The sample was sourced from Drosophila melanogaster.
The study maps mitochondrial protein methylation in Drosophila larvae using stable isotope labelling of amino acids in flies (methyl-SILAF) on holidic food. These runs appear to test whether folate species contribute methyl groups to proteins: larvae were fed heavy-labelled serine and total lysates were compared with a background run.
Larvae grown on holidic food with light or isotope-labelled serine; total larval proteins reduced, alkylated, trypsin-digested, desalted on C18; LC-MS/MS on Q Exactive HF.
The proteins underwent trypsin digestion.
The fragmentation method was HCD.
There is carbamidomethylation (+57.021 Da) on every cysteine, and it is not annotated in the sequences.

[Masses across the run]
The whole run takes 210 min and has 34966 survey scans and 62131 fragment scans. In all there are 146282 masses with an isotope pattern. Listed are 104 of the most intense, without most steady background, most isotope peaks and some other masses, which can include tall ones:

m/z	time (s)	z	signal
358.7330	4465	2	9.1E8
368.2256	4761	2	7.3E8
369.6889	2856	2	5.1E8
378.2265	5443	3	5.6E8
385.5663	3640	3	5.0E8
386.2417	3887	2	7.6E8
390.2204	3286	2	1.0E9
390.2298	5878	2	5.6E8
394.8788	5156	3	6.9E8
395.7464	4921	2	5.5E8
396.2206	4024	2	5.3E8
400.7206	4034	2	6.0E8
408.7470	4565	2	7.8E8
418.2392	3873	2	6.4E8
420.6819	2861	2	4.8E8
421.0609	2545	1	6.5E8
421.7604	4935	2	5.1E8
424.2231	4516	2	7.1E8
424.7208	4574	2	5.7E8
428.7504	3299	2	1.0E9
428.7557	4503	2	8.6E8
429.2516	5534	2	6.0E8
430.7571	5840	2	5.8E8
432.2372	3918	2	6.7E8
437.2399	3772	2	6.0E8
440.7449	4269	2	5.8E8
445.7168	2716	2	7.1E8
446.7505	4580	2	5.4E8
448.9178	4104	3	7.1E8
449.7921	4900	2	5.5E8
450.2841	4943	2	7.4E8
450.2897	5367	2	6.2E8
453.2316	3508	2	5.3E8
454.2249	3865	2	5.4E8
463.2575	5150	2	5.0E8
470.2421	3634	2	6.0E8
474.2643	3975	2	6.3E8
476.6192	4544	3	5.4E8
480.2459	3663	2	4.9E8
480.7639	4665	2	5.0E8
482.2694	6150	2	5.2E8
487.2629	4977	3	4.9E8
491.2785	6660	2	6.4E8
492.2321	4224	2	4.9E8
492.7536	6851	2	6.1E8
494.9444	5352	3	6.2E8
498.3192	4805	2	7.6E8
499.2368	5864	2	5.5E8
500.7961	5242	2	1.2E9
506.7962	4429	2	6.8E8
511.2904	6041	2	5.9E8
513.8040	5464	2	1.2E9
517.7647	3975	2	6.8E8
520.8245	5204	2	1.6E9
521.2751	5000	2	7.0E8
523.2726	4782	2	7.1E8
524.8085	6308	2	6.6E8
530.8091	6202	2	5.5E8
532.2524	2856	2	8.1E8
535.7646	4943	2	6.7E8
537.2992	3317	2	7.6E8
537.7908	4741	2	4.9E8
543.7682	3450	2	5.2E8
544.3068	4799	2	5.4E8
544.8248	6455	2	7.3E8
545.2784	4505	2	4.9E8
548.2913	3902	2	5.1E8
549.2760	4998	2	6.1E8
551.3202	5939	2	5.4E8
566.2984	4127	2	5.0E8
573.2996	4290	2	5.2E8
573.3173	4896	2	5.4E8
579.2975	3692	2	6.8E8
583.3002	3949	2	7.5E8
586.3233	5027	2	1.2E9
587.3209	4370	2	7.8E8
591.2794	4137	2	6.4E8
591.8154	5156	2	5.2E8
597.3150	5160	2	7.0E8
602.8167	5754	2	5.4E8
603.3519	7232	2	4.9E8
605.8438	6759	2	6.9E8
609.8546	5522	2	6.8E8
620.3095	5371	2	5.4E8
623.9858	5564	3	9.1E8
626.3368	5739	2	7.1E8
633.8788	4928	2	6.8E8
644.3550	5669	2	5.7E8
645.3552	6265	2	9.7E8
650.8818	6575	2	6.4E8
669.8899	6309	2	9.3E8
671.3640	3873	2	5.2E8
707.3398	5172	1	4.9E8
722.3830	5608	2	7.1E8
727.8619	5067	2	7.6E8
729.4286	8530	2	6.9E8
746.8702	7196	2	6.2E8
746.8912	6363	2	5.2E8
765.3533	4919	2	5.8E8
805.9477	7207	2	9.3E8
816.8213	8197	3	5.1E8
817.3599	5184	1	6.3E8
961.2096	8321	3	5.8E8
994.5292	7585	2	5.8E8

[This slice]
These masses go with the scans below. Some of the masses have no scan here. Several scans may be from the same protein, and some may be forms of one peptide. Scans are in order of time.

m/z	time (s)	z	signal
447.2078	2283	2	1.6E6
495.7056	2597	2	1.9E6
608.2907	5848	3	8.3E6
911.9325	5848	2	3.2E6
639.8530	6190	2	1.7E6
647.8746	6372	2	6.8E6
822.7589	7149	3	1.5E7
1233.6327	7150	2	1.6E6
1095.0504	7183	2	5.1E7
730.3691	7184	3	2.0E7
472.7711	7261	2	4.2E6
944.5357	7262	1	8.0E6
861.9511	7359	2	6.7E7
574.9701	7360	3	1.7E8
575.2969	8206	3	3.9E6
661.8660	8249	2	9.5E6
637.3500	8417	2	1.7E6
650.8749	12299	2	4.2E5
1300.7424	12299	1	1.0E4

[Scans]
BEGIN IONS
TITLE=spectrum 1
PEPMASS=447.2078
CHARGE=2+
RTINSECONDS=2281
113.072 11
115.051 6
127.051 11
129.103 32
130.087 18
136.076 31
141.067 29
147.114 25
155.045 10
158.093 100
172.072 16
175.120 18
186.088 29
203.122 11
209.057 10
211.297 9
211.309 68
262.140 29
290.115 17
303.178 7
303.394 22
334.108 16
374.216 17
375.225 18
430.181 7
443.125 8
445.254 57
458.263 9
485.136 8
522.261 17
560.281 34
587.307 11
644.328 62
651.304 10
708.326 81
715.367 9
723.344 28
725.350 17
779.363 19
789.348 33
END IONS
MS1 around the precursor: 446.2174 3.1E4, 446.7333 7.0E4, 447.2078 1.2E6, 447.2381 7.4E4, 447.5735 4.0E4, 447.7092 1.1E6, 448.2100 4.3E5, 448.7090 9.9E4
Potential peptides:
  NAGEM(ox)IDK | 0.99
Protein: ATP synthase subunit gamma, mitochondrial (ATPsyngamma, O01666)
Matched peaks: [(129.103, "y1-H2O"), (130.087, "y1-NH3"), (147.114, "y1"), (158.093, "a2"), (186.088, "b2"), (262.140, "y2"), (334.108, "internal-GEM(ox)"), (375.225, "y3"), (458.263, "y4-CH4SO"), (522.261, "y4"), (587.307, "y5-CH4SO"), (644.328, "y6-CH4SO"), (651.304, "y5"), (708.326, "y6"), (715.367, "y7-CH4SO"), (779.363, "y7")]

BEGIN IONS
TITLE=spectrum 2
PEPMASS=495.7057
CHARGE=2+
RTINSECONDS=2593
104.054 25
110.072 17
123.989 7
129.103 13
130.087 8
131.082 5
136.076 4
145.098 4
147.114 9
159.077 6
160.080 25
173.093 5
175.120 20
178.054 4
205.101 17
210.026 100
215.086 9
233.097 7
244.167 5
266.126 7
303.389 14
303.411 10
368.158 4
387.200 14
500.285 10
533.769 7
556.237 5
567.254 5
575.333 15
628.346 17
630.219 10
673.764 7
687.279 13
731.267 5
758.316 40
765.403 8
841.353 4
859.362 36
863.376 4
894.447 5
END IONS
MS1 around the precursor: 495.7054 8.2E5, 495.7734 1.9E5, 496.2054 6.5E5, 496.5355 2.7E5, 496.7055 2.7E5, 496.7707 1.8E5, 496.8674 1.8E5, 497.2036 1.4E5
Potential peptides:
  MTAMDNASK with a sodium ion in place of a proton (+21.982 Da) (unlocalised) | 0.90
Protein: ATP synthase subunit gamma, mitochondrial (ATPsyngamma, O01666)
Matched peaks: [(104.054, "imm. M"), (129.103, "y1-H2O"), (130.087, "y1-NH3"), (147.114, "y1"), (205.101, "a2"), (215.086, "b2-H2O"), (233.097, "b2"), (556.237, "y5"), (687.279, "y6"), (758.316, "y7"), (841.353, "y8-H2O"), (859.362, "y8")]

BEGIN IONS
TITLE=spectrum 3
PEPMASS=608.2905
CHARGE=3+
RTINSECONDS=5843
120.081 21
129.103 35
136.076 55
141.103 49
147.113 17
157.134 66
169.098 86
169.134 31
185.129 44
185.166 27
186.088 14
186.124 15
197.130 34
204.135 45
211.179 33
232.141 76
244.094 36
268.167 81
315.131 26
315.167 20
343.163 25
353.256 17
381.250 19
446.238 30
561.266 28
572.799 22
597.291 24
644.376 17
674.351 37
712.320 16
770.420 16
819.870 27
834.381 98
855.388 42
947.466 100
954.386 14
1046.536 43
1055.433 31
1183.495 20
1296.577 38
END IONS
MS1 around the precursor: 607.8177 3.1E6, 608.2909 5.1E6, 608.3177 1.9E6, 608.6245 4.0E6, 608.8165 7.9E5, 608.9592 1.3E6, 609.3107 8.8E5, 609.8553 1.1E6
Potential peptides:
  IANEVLQTGYDYTEGK + a sodium ion in place of a proton (+21.982 Da) (site open) | 0.90
Protein: ATP synthase subunit gamma, mitochondrial (ATPsyngamma, O01666)
Matched peaks: [(129.103, "y1-H2O"), (136.076, "imm. Y"), (147.113, "y1"), (157.134, "a2"), (185.129, "b2"), (186.124, "y2-H2O"), (204.135, "y2"), (315.131, "internal-ANE"), (315.167, "y3-H2O"), (343.163, "internal-NEV"), (597.291, "y5"), (819.870, "y14 2+"), (855.388, "y15 2+"), (954.386, "y8"), (1055.433, "y9"), (1183.495, "y10"), (1296.577, "y11")]

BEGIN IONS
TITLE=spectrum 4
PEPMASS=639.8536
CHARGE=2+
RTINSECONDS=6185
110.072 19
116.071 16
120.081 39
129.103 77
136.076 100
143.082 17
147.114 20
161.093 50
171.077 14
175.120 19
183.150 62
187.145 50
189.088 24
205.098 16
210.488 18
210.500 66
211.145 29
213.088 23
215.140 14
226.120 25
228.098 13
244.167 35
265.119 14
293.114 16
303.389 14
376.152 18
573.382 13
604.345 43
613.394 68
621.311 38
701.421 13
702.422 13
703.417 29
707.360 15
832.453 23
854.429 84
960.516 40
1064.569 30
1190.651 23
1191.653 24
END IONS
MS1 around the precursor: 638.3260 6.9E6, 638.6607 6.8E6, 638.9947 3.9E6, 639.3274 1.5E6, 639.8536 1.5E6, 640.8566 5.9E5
Potential peptides:
  TLPIFSGSTVEK | 0.80
  FGLGAEVGISTAR via the M+1 peak | 0.05
Protein: ATP synthase subunit gamma, mitochondrial (ATPsyngamma, O01666), if the peptide is right
Matched peaks, assuming the first: [(120.081, "imm. F"), (129.103, "y1-H2O"), (147.114, "y1"), (187.145, "a2"), (215.140, "b2"), (707.360, "y7"), (854.429, "y8"), (1064.569, "y10")]

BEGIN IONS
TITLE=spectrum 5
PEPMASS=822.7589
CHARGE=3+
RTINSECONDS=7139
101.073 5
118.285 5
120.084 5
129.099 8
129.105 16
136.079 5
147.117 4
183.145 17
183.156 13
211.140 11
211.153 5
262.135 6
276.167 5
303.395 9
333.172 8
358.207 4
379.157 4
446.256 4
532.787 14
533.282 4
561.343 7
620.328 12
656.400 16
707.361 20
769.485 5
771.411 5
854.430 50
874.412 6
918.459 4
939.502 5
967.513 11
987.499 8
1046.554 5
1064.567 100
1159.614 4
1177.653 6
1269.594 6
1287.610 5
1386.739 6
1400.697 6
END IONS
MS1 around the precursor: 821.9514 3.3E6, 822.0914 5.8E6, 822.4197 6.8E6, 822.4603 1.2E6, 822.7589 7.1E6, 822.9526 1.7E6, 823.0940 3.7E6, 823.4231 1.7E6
Potential peptides:
  FKSVVSYQCSTLPIFSGSTVEK via the M+2 peak | 0.90
Protein: ATP synthase subunit gamma, mitochondrial (ATPsyngamma, O01666)
Matched peaks: [(120.084, "imm. F"), (532.787, "y10 2+"), (561.343, "b5"), (620.328, "y6"), (707.361, "y7"), (854.430, "y8"), (939.502, "b8"), (967.513, "y9"), (1046.554, "y10-H2O"), (1064.567, "y10"), (1177.653, "y11"), (1269.594, "b11-H2O"), (1287.610, "b11"), (1400.697, "b12")]

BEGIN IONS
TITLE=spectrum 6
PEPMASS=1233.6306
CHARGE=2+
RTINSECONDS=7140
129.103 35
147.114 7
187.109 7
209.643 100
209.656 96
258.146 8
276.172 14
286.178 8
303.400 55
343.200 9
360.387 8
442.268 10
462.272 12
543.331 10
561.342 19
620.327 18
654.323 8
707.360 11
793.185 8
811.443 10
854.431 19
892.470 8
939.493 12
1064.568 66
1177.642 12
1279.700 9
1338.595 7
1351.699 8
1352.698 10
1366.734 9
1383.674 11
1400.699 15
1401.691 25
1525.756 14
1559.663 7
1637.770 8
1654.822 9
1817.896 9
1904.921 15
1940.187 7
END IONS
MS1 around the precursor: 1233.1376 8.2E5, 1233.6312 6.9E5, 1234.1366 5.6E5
Potential peptides:
  FKSVVSYQCSTLPIFSGSTVEK via the M+2 peak | 0.55
  FKSVVSYQ(deam)CSTLPIFSGSTVEK via the M+1 peak | 0.40
Protein: ATP synthase subunit gamma, mitochondrial (ATPsyngamma, O01666)
Matched peaks, assuming the first: [(129.103, "y1-H2O"), (147.114, "y1"), (258.146, "y2-H2O"), (276.172, "b2"), (286.178, "internal-SVV"), (462.272, "b4"), (543.331, "b5-H2O"), (561.342, "b5"), (620.327, "y6"), (707.360, "y7"), (811.443, "b7"), (854.431, "y8"), (939.493, "b8"), (1064.568, "y10"), (1177.642, "y11"), (1383.674, "b12-NH3"), (1400.699, "b12"), (1401.691, "b12 isotope"), (1525.756, "y14")]

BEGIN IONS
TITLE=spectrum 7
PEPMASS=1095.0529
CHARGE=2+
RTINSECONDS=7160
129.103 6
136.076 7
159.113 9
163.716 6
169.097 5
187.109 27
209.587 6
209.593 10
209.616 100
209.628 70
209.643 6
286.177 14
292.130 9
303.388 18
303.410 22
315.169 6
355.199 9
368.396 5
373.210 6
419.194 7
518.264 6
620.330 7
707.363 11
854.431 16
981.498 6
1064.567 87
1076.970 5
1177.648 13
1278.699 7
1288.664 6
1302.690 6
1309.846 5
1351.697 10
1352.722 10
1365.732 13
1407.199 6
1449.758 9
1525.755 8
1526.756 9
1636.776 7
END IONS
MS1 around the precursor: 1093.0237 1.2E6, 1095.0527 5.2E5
Potential peptides:
  SVVSYQCSTLPIFSGSTVEK | 0.99
Protein: ATP synthase subunit gamma, mitochondrial (ATPsyngamma, O01666)
Matched peaks: [(129.103, "y1-H2O"), (136.076, "imm. Y"), (159.113, "a2"), (169.097, "b2-H2O"), (187.109, "b2"), (286.177, "b3"), (292.130, "internal-YQ"), (355.199, "b4-H2O"), (373.210, "b4"), (518.264, "b5-H2O"), (620.330, "y6"), (707.363, "y7"), (854.431, "y8"), (1064.567, "y10"), (1177.648, "y11"), (1278.699, "y12"), (1365.732, "y13"), (1525.755, "y14"), (1526.756, "y14 isotope")]

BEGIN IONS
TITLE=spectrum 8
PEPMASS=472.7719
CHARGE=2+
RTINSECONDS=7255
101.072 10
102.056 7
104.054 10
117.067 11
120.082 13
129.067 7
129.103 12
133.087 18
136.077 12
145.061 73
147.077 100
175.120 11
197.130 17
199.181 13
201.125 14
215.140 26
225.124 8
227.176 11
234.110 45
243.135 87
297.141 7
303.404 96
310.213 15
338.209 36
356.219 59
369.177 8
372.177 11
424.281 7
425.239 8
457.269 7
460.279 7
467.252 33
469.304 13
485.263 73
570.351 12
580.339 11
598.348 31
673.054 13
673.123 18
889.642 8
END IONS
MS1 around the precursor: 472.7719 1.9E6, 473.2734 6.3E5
Potential peptides:
  ELIEIISGA | 0.99
Protein: ATP synthase subunit gamma, mitochondrial (ATPsyngamma, O01666)
Matched peaks: [(102.056, "a1"), (117.067, "internal-SG-CO"), (129.067, "y2-H2O"), (145.061, "internal-SG"), (147.077, "y2"), (199.181, "internal-LI-CO"), (201.125, "internal-IS"), (215.140, "a2"), (225.124, "b2-H2O"), (227.176, "internal-LI"), (234.110, "y3"), (243.135, "b2"), (338.209, "b3-H2O"), (356.219, "b3"), (457.269, "a4"), (460.279, "y5"), (467.252, "b4-H2O"), (469.304, "internal-LIEI"), (485.263, "b4"), (570.351, "a5"), (580.339, "b5-H2O"), (598.348, "b5")]

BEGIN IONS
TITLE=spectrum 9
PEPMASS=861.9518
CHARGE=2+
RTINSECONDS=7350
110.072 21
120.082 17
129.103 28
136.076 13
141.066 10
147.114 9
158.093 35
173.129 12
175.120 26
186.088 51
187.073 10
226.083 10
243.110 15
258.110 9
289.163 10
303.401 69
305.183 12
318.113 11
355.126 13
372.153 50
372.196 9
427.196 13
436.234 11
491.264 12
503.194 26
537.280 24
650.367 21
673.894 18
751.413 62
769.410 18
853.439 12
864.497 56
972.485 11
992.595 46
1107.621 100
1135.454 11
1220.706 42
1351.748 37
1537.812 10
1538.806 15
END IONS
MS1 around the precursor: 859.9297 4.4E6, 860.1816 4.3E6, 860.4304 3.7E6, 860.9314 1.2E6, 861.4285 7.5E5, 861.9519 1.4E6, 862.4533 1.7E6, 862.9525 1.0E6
Against scan 1, this peptide measures about 829.49 Da heavier. The peaks in common include scan 1's b2. Shifted by that mass: that scan's y4 to 1351.748 (y11 here), y6 to 1537.812 (y13 here).
Potential peptides:
  NAGEMIDKLTLTFNR | 0.99
Protein: ATP synthase subunit gamma, mitochondrial (ATPsyngamma, O01666)
Matched peaks: [(120.082, "imm. F"), (158.093, "a2"), (175.120, "y1"), (186.088, "b2"), (187.073, "internal-GE"), (226.083, "b3-NH3"), (243.110, "b3"), (258.110, "internal-AGE"), (289.163, "y2"), (318.113, "internal-GEM"), (355.126, "b4-NH3"), (372.153, "b4"), (436.234, "y3"), (503.194, "b5"), (537.280, "y4"), (650.367, "y5"), (751.413, "y6"), (769.410, "y13 2+"), (853.439, "p-NH3 2+"), (864.497, "y7"), (972.485, "b9"), (992.595, "y8"), (1107.621, "y9"), (1220.706, "y10"), (1351.748, "y11"), (1537.812, "y13"), (1538.806, "y13 isotope")]

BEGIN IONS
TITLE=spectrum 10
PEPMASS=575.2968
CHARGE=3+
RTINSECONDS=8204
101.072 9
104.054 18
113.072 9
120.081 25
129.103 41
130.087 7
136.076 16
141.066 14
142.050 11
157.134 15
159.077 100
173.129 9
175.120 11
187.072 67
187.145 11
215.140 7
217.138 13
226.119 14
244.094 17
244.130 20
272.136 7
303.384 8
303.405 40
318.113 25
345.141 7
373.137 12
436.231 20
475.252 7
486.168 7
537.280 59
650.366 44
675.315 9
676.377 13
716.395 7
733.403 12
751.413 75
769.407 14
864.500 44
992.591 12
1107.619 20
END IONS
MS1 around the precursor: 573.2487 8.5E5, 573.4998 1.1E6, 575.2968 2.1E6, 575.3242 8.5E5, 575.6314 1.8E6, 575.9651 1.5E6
Compared with scan 9, this peptide measures about 0.98 Da heavier. Shared peaks include that scan's y3, y4, y5, y6, y7, y8, y9 and y13 2+. Shifted by that mass: that scan's b2 to 187.072, b3 to 244.094, b4 to 373.137.
Potential peptides:
  N(deam)AGEMIDKLTLTFNR | 0.98
Protein: ATP synthase subunit gamma, mitochondrial (ATPsyngamma, O01666)
Matched peaks: [(104.054, "imm. M"), (120.081, "imm. F"), (159.077, "a2"), (175.120, "y1"), (187.072, "b2"), (187.145, "internal-LT-CO"), (215.140, "internal-LT"), (244.094, "b3"), (244.130, "internal-DK"), (272.136, "y2-NH3"), (318.113, "internal-GEM"), (345.141, "a4"), (373.137, "b4"), (436.231, "y3"), (486.168, "b5-H2O"), (537.280, "y4"), (650.366, "y5"), (676.377, "y11 2+"), (733.403, "y6-H2O"), (751.413, "y6"), (769.407, "y13 2+"), (864.500, "y7"), (992.591, "y8"), (1107.619, "y9")]

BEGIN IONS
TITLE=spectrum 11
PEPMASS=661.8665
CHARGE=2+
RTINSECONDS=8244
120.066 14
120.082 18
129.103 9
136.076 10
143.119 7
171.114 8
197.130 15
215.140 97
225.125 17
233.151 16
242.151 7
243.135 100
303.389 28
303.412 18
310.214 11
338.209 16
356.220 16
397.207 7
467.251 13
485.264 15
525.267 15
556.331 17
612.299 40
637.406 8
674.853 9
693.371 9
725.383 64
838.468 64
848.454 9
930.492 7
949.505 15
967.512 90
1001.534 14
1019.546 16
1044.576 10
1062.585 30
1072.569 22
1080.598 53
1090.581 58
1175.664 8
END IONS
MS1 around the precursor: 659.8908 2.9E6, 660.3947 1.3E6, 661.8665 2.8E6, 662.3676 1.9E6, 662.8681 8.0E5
Potential peptides: none found

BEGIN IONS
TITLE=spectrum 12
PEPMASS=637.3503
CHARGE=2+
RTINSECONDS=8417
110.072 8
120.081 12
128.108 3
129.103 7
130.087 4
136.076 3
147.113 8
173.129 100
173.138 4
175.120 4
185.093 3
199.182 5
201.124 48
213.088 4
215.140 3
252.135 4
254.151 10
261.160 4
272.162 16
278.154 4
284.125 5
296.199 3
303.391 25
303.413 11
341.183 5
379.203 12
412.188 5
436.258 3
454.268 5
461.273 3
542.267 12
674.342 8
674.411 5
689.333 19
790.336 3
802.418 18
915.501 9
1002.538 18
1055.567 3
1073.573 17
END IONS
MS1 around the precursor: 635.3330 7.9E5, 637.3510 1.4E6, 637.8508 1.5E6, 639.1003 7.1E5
Potential peptides:
  SLASLIFYTMK | 0.99
Protein: ATP synthase subunit gamma, mitochondrial (ATPsyngamma, O01666)
Matched peaks: [(120.081, "imm. F"), (129.103, "y1-H2O"), (130.087, "y1-NH3"), (136.076, "imm. Y"), (147.113, "y1"), (173.129, "a2"), (201.124, "b2"), (254.151, "b3-H2O"), (261.160, "internal-IF"), (272.162, "b3"), (278.154, "y2"), (341.183, "b4-H2O"), (379.203, "y3"), (412.188, "internal-FYT"), (454.268, "b5-H2O"), (542.267, "y4"), (689.333, "y5"), (802.418, "y6"), (915.501, "y7"), (1002.538, "y8"), (1055.567, "y9-H2O"), (1073.573, "y9")]

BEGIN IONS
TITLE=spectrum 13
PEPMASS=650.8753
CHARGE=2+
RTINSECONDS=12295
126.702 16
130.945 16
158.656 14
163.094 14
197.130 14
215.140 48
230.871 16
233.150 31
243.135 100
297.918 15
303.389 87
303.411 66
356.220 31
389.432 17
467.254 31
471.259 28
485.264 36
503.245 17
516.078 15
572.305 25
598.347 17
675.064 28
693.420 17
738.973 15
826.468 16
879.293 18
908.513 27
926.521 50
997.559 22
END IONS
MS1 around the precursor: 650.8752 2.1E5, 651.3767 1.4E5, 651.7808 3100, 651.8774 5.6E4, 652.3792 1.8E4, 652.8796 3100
Against scan 8, the neutral mass is about 356.21 Da heavier. The peaks in common include that scan's b2, b3, b4 and b5.
Potential peptides:
  ELIEIISGAAALT | 0.99
Protein: ATP synthase subunit gamma, mitochondrial (ATPsyngamma, O01666)
Matched peaks: [(215.140, "a2"), (233.150, "y2"), (243.135, "b2"), (356.220, "b3"), (467.254, "b4-H2O"), (485.264, "b4"), (572.305, "y7-H2O"), (598.347, "b5"), (693.420, "b6-H2O"), (908.513, "b9-H2O"), (926.521, "b9"), (997.559, "b10")]

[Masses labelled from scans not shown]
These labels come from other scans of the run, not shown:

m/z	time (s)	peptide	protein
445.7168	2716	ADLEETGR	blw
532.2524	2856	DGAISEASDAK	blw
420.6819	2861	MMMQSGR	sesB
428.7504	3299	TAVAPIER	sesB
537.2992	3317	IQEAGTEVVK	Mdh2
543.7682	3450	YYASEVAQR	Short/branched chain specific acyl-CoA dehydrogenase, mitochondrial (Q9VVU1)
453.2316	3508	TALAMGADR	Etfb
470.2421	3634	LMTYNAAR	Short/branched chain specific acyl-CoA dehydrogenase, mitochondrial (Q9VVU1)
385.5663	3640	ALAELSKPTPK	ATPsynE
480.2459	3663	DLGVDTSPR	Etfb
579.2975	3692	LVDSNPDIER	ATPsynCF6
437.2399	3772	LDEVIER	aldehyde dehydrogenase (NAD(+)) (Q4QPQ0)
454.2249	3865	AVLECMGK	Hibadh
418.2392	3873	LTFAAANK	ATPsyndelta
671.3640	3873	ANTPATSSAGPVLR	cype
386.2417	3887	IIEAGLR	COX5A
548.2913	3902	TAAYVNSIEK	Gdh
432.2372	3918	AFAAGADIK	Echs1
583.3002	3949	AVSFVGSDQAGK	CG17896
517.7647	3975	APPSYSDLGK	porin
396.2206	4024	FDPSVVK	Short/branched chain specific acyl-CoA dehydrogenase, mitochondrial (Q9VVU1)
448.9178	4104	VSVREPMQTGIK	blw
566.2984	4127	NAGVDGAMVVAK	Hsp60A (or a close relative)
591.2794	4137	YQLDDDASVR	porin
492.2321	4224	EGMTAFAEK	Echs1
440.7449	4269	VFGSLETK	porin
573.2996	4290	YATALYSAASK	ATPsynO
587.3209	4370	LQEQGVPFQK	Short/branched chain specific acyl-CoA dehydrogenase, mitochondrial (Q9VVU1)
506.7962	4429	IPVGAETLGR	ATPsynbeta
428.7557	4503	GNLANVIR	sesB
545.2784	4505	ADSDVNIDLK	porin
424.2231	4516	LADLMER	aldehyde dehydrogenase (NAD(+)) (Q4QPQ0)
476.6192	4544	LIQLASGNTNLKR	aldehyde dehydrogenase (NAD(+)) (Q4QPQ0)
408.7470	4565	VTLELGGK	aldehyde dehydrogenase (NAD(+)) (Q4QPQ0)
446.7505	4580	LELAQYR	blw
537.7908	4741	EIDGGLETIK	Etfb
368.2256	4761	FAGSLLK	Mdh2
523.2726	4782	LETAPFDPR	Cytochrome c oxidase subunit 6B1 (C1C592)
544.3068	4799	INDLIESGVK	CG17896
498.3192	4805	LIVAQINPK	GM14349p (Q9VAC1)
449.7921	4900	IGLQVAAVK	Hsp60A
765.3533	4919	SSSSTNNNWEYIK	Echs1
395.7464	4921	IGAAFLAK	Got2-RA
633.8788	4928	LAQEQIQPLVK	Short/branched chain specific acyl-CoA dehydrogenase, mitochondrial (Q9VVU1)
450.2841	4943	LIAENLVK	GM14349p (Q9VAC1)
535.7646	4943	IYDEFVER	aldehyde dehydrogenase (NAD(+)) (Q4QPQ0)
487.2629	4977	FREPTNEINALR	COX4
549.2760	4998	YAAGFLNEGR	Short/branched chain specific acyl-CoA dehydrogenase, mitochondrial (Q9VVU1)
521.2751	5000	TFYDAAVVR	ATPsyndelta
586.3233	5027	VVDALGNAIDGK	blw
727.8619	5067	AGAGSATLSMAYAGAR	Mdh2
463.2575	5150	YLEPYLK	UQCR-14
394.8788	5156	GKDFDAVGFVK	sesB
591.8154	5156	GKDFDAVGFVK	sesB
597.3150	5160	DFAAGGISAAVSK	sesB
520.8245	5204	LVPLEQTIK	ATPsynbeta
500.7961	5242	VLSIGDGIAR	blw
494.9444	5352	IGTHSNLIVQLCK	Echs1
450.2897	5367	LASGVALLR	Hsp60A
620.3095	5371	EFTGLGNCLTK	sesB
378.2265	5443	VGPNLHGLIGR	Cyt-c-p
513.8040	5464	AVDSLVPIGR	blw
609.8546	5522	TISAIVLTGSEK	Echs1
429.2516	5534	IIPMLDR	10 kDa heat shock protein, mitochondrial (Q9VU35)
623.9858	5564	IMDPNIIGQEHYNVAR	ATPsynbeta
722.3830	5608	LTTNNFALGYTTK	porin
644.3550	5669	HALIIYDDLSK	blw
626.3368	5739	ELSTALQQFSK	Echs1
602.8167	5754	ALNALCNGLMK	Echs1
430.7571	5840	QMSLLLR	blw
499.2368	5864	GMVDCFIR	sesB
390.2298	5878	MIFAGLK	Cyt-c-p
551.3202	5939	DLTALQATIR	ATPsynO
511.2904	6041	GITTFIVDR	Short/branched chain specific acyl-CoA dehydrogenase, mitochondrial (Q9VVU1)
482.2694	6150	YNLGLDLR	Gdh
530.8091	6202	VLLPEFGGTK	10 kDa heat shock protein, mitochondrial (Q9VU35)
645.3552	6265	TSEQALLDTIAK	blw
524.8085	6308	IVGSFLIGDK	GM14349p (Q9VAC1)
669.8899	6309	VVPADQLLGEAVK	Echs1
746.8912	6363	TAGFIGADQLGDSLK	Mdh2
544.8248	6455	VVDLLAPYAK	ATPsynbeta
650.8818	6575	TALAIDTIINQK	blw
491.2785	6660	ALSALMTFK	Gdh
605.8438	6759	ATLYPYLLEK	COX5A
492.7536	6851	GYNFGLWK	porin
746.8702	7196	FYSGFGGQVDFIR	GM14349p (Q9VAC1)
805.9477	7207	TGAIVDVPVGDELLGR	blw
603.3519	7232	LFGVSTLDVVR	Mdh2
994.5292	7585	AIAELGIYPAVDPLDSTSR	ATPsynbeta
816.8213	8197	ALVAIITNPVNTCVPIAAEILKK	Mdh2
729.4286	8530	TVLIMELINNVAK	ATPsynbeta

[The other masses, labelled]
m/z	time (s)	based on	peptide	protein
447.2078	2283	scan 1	NAGEM(ox)IDK	ATPsyngamma
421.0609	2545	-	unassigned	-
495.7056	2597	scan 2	MTAMDNASK, carrying a sodium ion in place of a proton (+21.982 Da) at an undetermined site	ATPsyngamma
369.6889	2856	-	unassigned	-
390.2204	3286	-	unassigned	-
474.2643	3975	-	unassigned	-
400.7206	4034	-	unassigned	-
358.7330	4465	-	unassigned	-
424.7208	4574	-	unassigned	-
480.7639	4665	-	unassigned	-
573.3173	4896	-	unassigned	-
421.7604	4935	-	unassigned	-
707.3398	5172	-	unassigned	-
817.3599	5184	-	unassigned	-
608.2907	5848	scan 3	IANEVLQTGYDYTEGK and a sodium ion in place of a proton (+21.982 Da), position not fixed by the fragments	ATPsyngamma
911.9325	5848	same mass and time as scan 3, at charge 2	IANEVLQTGYDYTEGK, carrying a sodium ion in place of a proton (+21.982 Da) at an undetermined site	ATPsyngamma
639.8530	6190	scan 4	TLPIFSGSTVEK (uncertain)	ATPsyngamma, if the peptide is right
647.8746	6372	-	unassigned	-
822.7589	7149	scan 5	FKSVVSYQCSTLPIFSGSTVEK via the M+2 peak	ATPsyngamma
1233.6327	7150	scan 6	FKSVVSYQCSTLPIFSGSTVEK via the M+2 peak (uncertain)	ATPsyngamma
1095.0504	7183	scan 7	SVVSYQCSTLPIFSGSTVEK	ATPsyngamma
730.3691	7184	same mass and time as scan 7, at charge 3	SVVSYQCSTLPIFSGSTVEK	ATPsyngamma
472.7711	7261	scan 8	ELIEIISGA	ATPsyngamma
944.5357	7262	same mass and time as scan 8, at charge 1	ELIEIISGA	ATPsyngamma
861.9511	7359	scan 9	NAGEMIDKLTLTFNR	ATPsyngamma
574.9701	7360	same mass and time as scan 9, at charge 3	NAGEMIDKLTLTFNR	ATPsyngamma
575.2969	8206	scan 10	N(deam)AGEMIDKLTLTFNR	ATPsyngamma
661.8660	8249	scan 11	unassigned	-
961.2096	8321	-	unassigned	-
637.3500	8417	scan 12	SLASLIFYTMK	ATPsyngamma
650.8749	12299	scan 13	ELIEIISGAAALT	ATPsyngamma
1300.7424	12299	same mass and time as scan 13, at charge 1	ELIEIISGAAALT	ATPsyngamma

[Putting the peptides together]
- Scans 1, 2, 3, 5, 6, 7, 8, 9, 10, 12 and 13: 9 peptides of ATP synthase subunit gamma, mitochondrial (ATPsyngamma, O01666). These scans cover residues 168-183, 189-210, 232-242, 253-276 and 285-297 of its 297 residues. Scan 4 may belong here too.